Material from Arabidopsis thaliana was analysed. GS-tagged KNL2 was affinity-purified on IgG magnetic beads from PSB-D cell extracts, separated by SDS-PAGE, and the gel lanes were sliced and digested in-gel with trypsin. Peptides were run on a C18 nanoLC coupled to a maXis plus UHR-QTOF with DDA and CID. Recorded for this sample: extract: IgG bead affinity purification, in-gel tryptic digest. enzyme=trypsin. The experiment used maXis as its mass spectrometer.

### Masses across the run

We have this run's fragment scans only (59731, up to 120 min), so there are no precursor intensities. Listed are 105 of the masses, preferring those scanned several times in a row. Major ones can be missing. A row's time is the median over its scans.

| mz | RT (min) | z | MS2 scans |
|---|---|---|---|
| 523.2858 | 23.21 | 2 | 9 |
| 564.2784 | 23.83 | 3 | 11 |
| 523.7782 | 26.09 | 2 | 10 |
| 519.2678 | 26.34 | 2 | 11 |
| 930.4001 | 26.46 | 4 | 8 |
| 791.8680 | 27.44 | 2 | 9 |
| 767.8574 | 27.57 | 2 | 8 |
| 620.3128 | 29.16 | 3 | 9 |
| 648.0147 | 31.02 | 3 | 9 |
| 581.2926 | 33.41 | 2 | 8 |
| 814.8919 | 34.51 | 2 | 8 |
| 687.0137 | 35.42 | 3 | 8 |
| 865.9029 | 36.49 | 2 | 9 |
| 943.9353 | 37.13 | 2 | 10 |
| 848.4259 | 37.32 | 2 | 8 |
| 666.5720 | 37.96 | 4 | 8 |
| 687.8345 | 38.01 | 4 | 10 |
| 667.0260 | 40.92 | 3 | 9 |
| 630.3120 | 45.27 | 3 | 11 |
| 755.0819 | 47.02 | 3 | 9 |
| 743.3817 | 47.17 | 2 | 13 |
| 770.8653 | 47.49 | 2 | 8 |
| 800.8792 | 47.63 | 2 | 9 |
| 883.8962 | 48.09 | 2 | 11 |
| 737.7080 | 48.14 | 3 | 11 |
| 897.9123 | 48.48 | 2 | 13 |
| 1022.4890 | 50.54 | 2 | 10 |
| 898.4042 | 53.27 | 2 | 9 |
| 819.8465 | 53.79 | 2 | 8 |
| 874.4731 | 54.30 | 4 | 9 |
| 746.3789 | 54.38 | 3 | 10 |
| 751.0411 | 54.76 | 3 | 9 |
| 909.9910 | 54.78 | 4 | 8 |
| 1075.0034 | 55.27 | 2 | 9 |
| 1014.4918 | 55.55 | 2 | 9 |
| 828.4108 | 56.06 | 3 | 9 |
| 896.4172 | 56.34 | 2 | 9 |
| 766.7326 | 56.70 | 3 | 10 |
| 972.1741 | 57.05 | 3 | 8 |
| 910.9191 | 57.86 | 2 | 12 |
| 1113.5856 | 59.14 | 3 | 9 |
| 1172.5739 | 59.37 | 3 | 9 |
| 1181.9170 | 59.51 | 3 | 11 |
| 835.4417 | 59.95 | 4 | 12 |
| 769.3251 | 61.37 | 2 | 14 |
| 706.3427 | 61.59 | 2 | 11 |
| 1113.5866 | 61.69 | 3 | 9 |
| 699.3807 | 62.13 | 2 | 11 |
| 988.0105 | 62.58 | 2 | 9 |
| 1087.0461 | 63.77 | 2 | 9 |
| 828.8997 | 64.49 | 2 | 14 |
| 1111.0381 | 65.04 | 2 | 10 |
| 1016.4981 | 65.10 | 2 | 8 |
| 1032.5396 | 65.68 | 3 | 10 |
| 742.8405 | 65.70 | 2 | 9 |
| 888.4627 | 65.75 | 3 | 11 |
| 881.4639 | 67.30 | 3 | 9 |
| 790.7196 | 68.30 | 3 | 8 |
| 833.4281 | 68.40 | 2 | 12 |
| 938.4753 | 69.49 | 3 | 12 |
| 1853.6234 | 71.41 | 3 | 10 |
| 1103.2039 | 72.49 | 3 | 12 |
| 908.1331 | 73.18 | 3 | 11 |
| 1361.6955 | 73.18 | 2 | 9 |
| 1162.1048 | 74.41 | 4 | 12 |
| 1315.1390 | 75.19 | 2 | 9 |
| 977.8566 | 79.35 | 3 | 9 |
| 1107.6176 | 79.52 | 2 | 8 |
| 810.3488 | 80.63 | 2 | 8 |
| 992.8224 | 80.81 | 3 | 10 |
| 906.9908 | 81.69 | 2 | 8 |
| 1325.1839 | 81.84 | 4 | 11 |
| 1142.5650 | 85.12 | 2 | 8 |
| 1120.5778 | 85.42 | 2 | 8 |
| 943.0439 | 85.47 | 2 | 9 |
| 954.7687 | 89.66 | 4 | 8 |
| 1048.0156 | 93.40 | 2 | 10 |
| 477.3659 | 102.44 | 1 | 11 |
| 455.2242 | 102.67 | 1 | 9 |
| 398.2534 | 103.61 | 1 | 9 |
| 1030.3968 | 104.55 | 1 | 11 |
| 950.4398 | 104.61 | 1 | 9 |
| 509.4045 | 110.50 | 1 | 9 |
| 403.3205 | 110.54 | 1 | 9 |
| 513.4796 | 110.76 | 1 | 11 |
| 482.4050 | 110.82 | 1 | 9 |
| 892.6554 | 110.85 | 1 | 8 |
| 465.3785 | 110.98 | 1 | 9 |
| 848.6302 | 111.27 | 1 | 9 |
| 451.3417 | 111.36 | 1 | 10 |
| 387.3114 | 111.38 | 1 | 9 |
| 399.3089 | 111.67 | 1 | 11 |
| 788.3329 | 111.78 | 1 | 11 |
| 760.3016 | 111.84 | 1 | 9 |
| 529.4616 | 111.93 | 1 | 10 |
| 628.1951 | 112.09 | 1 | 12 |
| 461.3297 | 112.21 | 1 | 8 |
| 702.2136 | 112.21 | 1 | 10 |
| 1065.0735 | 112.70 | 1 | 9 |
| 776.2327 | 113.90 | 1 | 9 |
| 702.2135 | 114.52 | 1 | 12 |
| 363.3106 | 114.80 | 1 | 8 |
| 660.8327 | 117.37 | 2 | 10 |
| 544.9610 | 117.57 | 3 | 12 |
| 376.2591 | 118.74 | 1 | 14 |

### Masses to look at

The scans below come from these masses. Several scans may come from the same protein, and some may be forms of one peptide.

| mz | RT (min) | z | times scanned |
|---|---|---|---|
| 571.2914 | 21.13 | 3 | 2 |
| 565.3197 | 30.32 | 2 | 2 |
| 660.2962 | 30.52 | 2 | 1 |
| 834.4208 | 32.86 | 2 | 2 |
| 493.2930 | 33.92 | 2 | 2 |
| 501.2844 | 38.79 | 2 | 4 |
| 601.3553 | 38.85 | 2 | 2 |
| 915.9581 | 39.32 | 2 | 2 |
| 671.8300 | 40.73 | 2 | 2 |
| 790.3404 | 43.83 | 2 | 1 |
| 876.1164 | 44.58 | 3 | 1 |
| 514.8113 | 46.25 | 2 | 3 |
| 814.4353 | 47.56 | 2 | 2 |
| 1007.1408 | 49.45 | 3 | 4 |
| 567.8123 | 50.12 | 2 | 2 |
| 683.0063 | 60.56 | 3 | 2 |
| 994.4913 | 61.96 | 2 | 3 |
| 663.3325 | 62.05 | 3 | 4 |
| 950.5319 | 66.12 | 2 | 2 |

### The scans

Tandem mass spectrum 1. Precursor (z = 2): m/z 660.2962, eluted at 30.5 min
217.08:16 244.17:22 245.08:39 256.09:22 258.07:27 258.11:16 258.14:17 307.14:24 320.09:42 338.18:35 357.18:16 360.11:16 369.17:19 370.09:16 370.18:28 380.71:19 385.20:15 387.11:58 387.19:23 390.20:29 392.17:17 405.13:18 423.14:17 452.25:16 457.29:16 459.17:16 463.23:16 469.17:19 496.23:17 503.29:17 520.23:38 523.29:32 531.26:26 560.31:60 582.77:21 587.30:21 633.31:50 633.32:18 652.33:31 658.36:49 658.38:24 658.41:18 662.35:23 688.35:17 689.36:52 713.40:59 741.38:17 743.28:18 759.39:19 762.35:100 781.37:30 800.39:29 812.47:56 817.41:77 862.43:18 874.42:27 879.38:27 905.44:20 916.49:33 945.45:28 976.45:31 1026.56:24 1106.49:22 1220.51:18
Fragment assignments:
mz,ion
520.23,y4
633.31,y5 +L
762.35,y6 +E
976.45,y8 +DV
1220.51,y10 +DE
459.17,b4
258.14,y2-H2O
387.19,y3-H2O
Best match: VDEDVELDEEK
Est. probability: 99%

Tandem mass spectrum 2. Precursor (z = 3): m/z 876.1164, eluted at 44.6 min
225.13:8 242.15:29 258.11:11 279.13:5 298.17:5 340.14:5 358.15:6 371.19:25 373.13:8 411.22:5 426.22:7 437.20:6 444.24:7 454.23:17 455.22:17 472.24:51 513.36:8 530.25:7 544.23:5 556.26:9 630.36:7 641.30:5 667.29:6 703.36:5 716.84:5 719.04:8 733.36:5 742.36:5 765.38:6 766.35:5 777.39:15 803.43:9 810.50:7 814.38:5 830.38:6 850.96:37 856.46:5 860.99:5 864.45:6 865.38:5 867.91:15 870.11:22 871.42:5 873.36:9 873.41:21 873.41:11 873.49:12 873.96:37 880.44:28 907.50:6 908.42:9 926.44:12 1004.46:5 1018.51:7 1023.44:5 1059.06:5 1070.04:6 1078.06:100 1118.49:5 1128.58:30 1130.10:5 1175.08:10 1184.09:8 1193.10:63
Fragment assignments:
mz,ion
630.36,y11++
850.96,y16++
907.50,y17++ +I
1078.06,y20++ +PDE
1128.58,y21++ +T
1193.10,y22++ +E
242.15,b2 +LQ
371.19,b3 +E
472.24,b4 +T
926.44,b8
1184.09,y22-H2O++
225.13,b2-NH3
454.23,b4-H2O
455.22,b4-NH3
667.29,b6-NH3
870.11,parent-H2O+++
258.11,internal QE
Best match: LQETPDEIPEGGTPHTVSLLLHDK
Est. probability: 90%

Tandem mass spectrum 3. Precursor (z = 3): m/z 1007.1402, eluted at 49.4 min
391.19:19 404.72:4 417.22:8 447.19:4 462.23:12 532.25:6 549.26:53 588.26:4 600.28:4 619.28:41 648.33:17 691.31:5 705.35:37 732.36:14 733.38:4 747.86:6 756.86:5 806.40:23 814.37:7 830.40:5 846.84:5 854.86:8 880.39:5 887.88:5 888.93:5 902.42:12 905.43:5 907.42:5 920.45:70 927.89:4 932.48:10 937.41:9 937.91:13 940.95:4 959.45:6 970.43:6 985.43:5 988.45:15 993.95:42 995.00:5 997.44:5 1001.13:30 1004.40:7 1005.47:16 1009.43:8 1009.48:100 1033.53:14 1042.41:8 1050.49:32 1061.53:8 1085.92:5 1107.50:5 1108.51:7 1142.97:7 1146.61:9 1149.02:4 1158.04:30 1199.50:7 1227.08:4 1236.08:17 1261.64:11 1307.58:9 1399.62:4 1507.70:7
Fragment assignments:
mz,ion
391.19,y3 +SER
462.23,y4 +A
549.26,y5 +S
648.33,y6 +V
705.35,y7 +G
806.40,y8 +T
920.45,y9 +N
1033.53,y10 +I
1146.61,y11 +L
1261.64,y12 +D
1507.70,y14 +DM
1399.62,b14
756.86,b15++ +I
814.37,b16++ +D
937.41,b18++ +MD
993.95,b19++ +L
1050.49,b20++ +I
1107.50,b21++ +N
1158.04,b22++ +T
1236.08,b24++ +GV
691.31,b14-H2O++
747.86,b15-H2O++
985.43,b19-NH3++
1149.02,b22-H2O++
1227.08,b24-H2O++
1001.13,parent-H2O+++
937.91,b18++ isotope
Best match: VAMQQSATDHATGTIDMDLINTGVSASER
Est. probability: 90%

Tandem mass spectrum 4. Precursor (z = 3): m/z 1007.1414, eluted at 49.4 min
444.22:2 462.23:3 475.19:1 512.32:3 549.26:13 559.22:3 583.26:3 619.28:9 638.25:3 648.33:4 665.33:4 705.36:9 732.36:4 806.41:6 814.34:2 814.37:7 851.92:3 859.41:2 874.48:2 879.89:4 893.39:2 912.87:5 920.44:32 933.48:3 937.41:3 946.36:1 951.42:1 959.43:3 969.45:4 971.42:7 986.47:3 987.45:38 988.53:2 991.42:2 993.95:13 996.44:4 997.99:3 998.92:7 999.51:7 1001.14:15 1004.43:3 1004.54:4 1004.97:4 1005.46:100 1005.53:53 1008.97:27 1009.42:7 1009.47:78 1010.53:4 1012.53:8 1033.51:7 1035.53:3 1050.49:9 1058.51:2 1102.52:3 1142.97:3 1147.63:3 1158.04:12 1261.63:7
Same precursor as scan 3 and at about the same time. The peaks in common include scan 3's y4, y5, y6, y7, y8, y9, y10 and y12.
Fragment assignments:
mz,ion
462.23,y4
549.26,y5 +S
648.33,y6 +V
705.36,y7 +G
806.41,y8 +T
920.44,y9 +N
1033.51,y10 +I
1261.63,y12 +DL
814.37,b16++
879.89,b17++ +M
937.41,b18++ +D
993.95,b19++ +L
1050.49,b20++ +I
1158.04,b22++ +NT
444.22,y4-H2O
1001.14,parent-H2O+++
475.19,internal IDMD
Best match: VAMQQSATDHATGTIDMDLINTGVSASER
Est. probability: 90%

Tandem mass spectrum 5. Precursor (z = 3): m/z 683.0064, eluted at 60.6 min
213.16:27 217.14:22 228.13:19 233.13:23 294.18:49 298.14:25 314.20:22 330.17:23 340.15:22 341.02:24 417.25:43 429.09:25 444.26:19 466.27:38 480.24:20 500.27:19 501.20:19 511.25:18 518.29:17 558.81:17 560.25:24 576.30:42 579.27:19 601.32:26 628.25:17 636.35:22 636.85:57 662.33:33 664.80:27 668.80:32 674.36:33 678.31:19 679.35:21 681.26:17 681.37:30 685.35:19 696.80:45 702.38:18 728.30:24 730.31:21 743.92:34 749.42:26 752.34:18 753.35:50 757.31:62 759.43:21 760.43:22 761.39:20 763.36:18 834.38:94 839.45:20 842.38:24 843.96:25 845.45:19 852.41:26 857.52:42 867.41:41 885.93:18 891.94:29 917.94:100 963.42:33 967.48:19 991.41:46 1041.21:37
Fragment assignments:
mz,ion
294.18,y2 +FK
728.30,y6
696.80,y12++
753.35,y13++ +L
867.41,y15++ +DI
917.94,y16++ +T
967.48,y17++ +V
213.16,b2 +IV
314.20,b3 +T
885.93,y16-CH4SO++
330.17,internal TDI
Best match: IVTDILGLEDHLGDM[+15.9949]DFK
Est. probability: 90%

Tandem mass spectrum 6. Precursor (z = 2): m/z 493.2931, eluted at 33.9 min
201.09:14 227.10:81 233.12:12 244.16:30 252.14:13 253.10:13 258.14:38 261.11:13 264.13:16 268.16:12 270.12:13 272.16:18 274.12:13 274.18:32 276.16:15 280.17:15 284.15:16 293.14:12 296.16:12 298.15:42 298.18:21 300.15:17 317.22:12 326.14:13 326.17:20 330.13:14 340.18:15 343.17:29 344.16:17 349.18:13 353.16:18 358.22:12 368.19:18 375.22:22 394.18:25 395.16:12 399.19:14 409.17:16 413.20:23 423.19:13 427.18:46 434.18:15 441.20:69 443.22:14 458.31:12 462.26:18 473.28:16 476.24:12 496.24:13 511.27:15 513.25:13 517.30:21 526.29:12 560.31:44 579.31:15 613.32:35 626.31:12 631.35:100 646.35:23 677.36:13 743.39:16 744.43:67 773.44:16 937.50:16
Fragment assignments:
mz,ion
473.28,y4
560.31,y5 +S
631.35,y6 +A
744.43,y7 +I
343.17,y3-NH3
Best match: AGIIASLNAR
Est. probability: 90%

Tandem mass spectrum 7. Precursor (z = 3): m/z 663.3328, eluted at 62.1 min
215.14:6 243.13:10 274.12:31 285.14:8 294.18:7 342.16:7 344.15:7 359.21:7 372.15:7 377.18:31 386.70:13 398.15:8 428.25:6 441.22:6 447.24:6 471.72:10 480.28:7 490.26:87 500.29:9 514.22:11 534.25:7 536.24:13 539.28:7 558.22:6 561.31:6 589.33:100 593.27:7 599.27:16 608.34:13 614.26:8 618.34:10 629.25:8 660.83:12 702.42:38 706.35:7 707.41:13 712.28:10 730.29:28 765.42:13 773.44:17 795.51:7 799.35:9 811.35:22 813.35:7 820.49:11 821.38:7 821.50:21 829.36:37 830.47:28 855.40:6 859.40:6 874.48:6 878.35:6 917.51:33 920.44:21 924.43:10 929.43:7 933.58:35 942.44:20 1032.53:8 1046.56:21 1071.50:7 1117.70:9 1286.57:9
Fragment assignments:
mz,ion
377.18,y3 +SDR
490.26,y4 +L
589.33,y5 +V
702.42,y6 +L
773.44,y7 +A
830.47,y8 +G
917.51,y9 +S
1046.56,y10 +E
629.25,b6
730.29,b7 +T
829.36,b8 +V
942.44,b9 +L
1071.50,b10 +E
1286.57,b13 +SGA
712.28,b7-H2O
811.35,b8-H2O
924.43,b9-H2O
215.14,internal LE-CO
243.13,internal LE
514.22,internal PETGE
Best match: DPETGETVLESGALVLSDR
Est. probability: 99%

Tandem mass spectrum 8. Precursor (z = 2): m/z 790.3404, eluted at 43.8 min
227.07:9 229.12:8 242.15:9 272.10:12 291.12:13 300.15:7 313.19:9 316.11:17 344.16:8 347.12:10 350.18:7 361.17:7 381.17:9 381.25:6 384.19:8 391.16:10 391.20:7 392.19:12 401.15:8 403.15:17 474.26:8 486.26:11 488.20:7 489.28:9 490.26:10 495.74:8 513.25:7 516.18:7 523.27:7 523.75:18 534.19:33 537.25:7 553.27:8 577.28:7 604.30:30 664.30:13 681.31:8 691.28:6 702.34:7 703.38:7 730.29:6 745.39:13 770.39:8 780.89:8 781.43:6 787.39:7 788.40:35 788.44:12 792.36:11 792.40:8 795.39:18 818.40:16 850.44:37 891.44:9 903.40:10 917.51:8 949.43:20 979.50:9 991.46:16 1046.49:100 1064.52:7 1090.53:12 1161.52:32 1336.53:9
Fragment assignments:
mz,ion
489.28,y4
604.30,y5 +D
703.38,y6 +V
818.40,y7 +D
949.43,y8 +M
1046.49,y9 +P
523.75,y9++
1161.52,y10 +D
681.31,y12++ +AE
534.19,b5
272.10,b3-H2O
401.15,b4-H2O
516.18,b5-H2O
316.11,internal AED
403.15,internal SAED
Best match: MSAEDPMDVDNSLR
Est. probability: 99%

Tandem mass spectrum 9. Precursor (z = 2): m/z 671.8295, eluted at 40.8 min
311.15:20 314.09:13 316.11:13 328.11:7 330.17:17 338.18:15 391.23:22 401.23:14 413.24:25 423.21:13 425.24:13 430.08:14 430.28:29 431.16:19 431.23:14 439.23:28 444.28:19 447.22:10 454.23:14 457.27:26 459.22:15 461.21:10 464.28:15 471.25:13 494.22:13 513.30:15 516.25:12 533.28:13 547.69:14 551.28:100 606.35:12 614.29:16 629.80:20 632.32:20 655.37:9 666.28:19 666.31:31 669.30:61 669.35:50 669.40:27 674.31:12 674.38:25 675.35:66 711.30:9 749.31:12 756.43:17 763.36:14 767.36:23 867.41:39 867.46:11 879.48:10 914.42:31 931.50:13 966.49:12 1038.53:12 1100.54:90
Fragment assignments:
mz,ion
454.23,y4
551.28,y5 +P
666.31,y6 +D
767.36,y7 +T
914.42,y8 +F
1100.54,y10 +SV
330.17,b3 +IES
Best match: IESVFTDPSYGK
Est. probability: 99%

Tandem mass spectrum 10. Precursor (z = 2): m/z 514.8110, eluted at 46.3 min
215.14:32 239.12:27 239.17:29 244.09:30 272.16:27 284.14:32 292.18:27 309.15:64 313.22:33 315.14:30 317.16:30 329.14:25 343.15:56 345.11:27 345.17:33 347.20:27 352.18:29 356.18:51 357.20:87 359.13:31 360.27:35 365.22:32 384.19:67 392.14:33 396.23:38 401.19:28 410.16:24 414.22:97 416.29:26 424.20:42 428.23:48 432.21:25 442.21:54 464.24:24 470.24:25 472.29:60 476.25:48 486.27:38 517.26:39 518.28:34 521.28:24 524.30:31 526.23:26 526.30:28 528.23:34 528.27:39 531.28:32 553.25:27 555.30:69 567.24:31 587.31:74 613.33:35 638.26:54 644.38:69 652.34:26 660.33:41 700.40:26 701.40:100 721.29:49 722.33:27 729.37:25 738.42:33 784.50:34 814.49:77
Fragment assignments:
mz,ion
416.29,y4
644.38,y6 +PM
701.40,y7 +G
814.49,y8 +I
215.14,b2 +TL
613.33,b6
652.34,b7-H2O
Best match: TLIGPMGVLK
Est. probability: 90%

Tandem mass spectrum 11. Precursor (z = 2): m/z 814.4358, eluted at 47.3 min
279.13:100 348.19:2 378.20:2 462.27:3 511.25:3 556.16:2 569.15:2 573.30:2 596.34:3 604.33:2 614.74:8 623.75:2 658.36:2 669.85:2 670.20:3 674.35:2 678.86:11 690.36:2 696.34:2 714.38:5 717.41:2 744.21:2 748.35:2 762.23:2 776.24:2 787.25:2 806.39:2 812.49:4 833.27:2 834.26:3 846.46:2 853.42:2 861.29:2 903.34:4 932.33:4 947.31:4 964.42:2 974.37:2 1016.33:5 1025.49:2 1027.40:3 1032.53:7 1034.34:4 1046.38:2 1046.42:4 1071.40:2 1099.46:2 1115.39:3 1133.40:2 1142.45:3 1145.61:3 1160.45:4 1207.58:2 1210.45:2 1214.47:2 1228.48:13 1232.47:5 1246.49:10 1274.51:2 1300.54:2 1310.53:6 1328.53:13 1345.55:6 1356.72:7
Fragment assignments:
mz,ion
604.33,y5
717.41,y6 +L
846.46,y7 +E
1032.53,y8 +W
1145.61,y9 +I
1356.72,y11 +PN
678.86,y11++
714.38,y12++ +A
596.34,b6
Best match: SLAPNIWELDDVKK
Est. probability: 90%

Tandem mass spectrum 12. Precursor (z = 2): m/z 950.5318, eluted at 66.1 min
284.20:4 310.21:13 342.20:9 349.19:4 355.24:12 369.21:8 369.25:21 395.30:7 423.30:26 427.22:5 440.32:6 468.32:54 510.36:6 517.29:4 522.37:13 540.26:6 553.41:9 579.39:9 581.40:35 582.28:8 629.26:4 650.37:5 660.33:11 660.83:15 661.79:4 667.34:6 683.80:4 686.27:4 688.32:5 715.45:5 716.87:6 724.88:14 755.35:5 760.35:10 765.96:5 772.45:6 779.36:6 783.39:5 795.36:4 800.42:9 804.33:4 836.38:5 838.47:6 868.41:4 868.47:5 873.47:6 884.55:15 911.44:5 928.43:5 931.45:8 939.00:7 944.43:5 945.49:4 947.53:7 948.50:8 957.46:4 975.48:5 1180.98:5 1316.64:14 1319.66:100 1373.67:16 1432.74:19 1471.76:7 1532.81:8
Fragment assignments:
mz,ion
1319.66,y11
660.33,y11++
1432.74,y12 +L
716.87,y12++
369.25,b4
468.32,b5 +V
581.40,b6 +L
440.32,a5
553.41,a6
284.20,internal LAV
310.21,internal VLP
660.83,y11++ isotope
Best match: ALLAVLPPEEAFPYTIR
Est. probability: 60%

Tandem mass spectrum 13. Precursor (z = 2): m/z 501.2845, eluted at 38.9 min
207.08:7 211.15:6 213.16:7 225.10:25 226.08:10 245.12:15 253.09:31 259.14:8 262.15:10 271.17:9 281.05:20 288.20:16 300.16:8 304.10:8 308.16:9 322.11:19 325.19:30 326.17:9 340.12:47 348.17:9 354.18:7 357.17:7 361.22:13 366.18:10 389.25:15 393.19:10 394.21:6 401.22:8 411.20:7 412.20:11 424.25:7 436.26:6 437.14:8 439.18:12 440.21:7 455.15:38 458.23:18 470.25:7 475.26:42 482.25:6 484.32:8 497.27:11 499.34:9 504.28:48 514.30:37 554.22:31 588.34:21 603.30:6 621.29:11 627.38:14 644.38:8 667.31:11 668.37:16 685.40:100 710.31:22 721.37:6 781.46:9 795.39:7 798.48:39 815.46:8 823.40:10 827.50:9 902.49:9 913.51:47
Fragment assignments:
mz,ion
288.20,y2 +IR
514.30,y4 +PE
627.38,y5 +I
827.50,y7 +SI
271.17,y2-NH3
497.27,y4-NH3
357.17,b4-H2O
470.25,b5-H2O
Best match: SSSIIPEIR
Est. probability: 90%

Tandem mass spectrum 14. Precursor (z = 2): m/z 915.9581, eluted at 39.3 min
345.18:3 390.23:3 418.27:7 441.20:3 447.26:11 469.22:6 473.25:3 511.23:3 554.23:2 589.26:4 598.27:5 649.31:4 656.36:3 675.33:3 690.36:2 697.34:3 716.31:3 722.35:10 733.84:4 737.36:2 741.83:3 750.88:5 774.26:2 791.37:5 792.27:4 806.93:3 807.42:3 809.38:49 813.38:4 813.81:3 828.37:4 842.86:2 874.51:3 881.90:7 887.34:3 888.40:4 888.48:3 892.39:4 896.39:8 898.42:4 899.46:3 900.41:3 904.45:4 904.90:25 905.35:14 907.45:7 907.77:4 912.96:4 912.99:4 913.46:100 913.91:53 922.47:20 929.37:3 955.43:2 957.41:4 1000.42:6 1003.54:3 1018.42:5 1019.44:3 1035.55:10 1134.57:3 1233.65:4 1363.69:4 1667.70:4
Fragment assignments:
mz,ion
418.27,y4
874.51,y8
1003.54,y9 +E
1134.57,y10 +M
1233.65,y11 +V
806.93,y14++ +LHE
469.22,b4
598.27,b5 +E
697.34,b6 +V
828.37,b7 +M
957.41,b8 +E
741.83,b13-H2O++
907.45,parent-NH3++
Best match: SMLHEVMEQQTVSIAK
Est. probability: 90%

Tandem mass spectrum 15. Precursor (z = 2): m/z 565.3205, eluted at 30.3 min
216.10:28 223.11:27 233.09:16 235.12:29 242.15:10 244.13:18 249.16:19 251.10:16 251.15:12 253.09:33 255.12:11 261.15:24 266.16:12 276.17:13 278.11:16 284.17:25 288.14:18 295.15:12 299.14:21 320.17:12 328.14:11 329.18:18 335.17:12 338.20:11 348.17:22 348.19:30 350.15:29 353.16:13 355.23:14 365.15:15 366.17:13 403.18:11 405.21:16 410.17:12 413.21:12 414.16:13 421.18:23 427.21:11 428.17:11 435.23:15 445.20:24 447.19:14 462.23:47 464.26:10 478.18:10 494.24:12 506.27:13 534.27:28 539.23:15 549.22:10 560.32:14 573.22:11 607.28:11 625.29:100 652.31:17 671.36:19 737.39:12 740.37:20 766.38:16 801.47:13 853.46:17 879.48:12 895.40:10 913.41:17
Fragment assignments:
mz,ion
284.17,y2 +HK
560.32,y4 +YI
801.47,y6 +LQ
216.10,b2 +SQ
329.18,b3 +L
266.16,y2-H2O
671.36,y5-NH3
Best match: SQLLQYIHK
Est. probability: 90%

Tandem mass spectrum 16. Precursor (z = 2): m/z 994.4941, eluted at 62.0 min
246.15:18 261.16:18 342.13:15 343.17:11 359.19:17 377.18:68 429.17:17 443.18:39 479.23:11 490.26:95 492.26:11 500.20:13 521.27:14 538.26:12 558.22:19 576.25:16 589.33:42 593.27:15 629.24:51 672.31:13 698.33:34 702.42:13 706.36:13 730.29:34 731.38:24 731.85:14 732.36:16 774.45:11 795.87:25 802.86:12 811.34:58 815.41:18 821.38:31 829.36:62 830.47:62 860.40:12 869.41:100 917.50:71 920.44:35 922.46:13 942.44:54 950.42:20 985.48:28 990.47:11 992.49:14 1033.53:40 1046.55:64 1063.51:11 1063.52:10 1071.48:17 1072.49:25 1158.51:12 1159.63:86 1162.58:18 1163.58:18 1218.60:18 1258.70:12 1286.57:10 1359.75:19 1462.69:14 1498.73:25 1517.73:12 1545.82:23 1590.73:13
Same neutral mass as scan 7, in a different charge state and at about the same time. The peaks in common include that scan's b10, b13, y3, y4, y5, y8, y9 and y10.
Fragment assignments:
mz,ion
377.18,y3 +SDR
490.26,y4 +L
589.33,y5 +V
830.47,y8 +GAL
917.50,y9 +S
1046.55,y10 +E
1159.63,y11 +L
1258.70,y12 +V
1359.75,y13 +T
1545.82,y15 +GE
342.13,b3 +DPE
443.18,b4 +T
500.20,b5 +G
629.24,b6 +E
730.29,b7 +T
829.36,b8 +V
942.44,b9 +L
1071.48,b10 +E
1158.51,b11 +S
1286.57,b13 +GA
1498.73,b15 +LV
811.34,b8-H2O
985.48,parent-H2O++
Best match: DPETGETVLESGALVLSDR
Est. probability: 98%

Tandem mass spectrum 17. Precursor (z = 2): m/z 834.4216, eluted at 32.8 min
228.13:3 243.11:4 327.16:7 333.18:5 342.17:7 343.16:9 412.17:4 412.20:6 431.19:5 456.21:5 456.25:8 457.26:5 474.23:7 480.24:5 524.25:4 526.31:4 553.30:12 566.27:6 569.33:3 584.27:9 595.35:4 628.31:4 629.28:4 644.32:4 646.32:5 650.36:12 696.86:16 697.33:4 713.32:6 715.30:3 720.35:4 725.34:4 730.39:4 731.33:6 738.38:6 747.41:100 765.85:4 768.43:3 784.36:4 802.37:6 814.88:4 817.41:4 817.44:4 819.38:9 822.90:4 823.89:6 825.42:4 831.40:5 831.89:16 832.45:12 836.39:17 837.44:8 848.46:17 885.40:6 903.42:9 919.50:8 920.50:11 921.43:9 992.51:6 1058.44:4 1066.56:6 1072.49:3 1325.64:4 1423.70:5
Fragment assignments:
mz,ion
553.30,y5
650.36,y6 +P
747.41,y7 +P
848.46,y8 +T
919.50,y9 +A
1066.56,y10 +F
696.86,y13++ +PTQ
921.43,b9
342.17,y3-NH3
730.39,y7-NH3
738.38,y14-H2O++
456.21,b5-H2O
584.27,b6-H2O
731.33,b7-H2O
802.37,b8-H2O
903.42,b9-H2O
825.42,parent-H2O++
327.16,internal PTQ
474.23,internal PTQF
646.32,internal PTQFAT
Best match: SSTPTQFATPPPPPSR
Est. probability: 90%

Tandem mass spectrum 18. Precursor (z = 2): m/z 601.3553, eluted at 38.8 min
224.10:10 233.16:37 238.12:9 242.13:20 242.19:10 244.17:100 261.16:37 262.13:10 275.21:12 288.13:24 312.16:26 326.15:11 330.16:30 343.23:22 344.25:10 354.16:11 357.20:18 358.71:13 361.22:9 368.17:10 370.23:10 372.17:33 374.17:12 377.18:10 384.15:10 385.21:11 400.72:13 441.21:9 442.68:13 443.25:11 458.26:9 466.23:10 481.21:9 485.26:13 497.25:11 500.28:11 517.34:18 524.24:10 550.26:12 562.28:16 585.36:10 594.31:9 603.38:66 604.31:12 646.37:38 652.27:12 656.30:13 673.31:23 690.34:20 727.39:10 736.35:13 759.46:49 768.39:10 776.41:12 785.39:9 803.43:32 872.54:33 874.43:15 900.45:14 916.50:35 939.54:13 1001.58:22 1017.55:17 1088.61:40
Fragment assignments:
mz,ion
275.21,y2 +KK
517.34,y4 +EL
646.37,y5 +E
759.46,y6 +L
872.54,y7 +L
1001.58,y8 +E
1088.61,y9 +S
330.16,b3 +LSE
443.25,b4 +L
312.16,b3-H2O
372.17,internal LEE
485.26,internal ELLE
Best match: LSELLEELKK
Est. probability: 90%
Close rivals: LSELLGIEVTK (confidence 10%)
More than one peptide fits the precursor and some of the fragments.

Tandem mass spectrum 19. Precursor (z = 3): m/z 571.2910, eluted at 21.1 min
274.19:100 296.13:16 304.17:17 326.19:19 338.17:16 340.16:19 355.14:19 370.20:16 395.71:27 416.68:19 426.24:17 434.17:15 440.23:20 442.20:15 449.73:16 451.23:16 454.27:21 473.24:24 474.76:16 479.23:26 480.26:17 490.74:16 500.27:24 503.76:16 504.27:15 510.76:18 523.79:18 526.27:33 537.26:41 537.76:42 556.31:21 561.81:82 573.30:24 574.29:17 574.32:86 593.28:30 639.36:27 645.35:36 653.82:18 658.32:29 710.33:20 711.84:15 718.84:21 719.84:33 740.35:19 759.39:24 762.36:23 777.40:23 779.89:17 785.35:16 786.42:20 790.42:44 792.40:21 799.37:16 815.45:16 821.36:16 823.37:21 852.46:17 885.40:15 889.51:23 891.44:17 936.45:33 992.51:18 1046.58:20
Fragment assignments:
mz,ion
274.19,y2 +VR
526.27,y4 +HD
639.36,y5 +L
759.39,y13++
479.23,b5
593.28,b6 +N
823.37,b8 +TE
936.45,b9 +I
537.26,b10++ +H
719.84,b13++ +LHD
653.82,b12-NH3++
537.76,b10++ isotope
Best match: HGGNINTEIHLHDVR
Est. probability: 99%

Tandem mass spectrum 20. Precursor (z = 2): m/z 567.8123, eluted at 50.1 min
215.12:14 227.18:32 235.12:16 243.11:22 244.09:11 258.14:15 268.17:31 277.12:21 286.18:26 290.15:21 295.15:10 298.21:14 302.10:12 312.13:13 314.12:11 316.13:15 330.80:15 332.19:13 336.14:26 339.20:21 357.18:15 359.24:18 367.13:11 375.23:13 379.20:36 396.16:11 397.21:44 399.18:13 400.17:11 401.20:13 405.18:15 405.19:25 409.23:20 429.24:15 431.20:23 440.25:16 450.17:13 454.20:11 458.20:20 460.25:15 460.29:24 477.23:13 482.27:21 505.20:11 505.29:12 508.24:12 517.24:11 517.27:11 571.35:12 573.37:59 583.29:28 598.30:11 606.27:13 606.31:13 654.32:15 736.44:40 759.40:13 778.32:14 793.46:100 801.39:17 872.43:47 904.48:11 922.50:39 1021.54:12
Fragment assignments: none made
Best match: no peptide assigned

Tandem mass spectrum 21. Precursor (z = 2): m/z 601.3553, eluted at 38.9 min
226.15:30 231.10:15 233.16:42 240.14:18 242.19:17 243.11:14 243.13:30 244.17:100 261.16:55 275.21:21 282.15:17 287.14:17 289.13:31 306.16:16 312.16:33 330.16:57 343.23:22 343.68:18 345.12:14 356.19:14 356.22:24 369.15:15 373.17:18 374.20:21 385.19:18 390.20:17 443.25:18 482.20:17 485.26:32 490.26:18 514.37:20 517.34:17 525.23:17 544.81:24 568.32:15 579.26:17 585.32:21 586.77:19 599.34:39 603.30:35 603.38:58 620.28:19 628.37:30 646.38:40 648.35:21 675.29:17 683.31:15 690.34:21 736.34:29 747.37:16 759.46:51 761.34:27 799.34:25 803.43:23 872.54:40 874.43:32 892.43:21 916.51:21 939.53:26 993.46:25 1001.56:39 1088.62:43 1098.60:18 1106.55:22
The same precursor as scan 18 and at about the same time. Recurring here: scan 18's b3, b4, y2, y4, y5, y6, y7 and y9.
Fragment assignments:
mz,ion
275.21,y2 +KK
517.34,y4 +EL
646.38,y5 +E
759.46,y6 +L
872.54,y7 +L
1088.62,y9 +SE
544.81,y9++
330.16,b3 +LSE
443.25,b4 +L
628.37,y5-H2O
312.16,b3-H2O
356.22,internal ELL
485.26,internal ELLE
Best match: LSELLEELKK
Est. probability: 99%

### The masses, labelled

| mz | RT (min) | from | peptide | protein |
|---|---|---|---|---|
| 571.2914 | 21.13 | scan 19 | HGGNINTEIHLHDVR | MCM4 |
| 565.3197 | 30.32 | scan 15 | SQLLQYIHK | MCM4 |
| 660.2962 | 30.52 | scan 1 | VDEDVELDEEK | MCM4 |
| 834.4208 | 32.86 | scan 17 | SSTPTQFATPPPPPSR | MCM4 |
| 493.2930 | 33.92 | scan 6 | AGIIASLNAR | MCM4 |
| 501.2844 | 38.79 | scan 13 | SSSIIPEIR | MCM4 |
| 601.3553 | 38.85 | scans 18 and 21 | LSELLEELKK | MCM4 |
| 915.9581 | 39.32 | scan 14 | SMLHEVMEQQTVSIAK | MCM4 |
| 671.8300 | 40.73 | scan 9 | IESVFTDPSYGK | PNP2 |
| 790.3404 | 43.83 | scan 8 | MSAEDPMDVDNSLR | MCM4 |
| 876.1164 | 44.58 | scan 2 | LQETPDEIPEGGTPHTVSLLLHDK | MCM4 |
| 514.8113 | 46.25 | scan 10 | TLIGPMGVLK | PNP2 |
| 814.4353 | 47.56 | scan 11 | SLAPNIWELDDVKK | MCM4 |
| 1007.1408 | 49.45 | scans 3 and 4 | VAMQQSATDHATGTIDMDLINTGVSASER | MCM4 |
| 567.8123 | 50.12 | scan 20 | unassigned | - |
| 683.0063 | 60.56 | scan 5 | IVTDILGLEDHLGDM[+15.9949]DFK | PNP2 |
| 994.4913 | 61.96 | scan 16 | DPETGETVLESGALVLSDR | MCM4 |
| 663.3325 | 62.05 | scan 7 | DPETGETVLESGALVLSDR | MCM4 |
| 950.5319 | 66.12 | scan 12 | ALLAVLPPEEAFPYTIR (uncertain) | PNP2, if the peptide is right |

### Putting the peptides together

- Scans 1, 2, 3, 4, 6, 7, 8, 11, 13, 14, 15, 16, 17, 18, 19 and 21: 13 peptides of DNA replication licensing factor MCM4 (MCM4, Q0WVF5). These scans cover residues 43-58, 257-265, 322-345, 397-410, 412-422, 442-455, 492-500, 525-543, 560-585, 746-774 and 801-825 of its 847 residues.
- Scans 5, 9 and 10: 3 peptides of Polyribonucleotide nucleotidyltransferase 2, mitochondrial (PNP2, Q9S7G6). These scans cover residues 301-312, 533-550 and 623-632 of its 991 residues. Scan 12 may belong here too.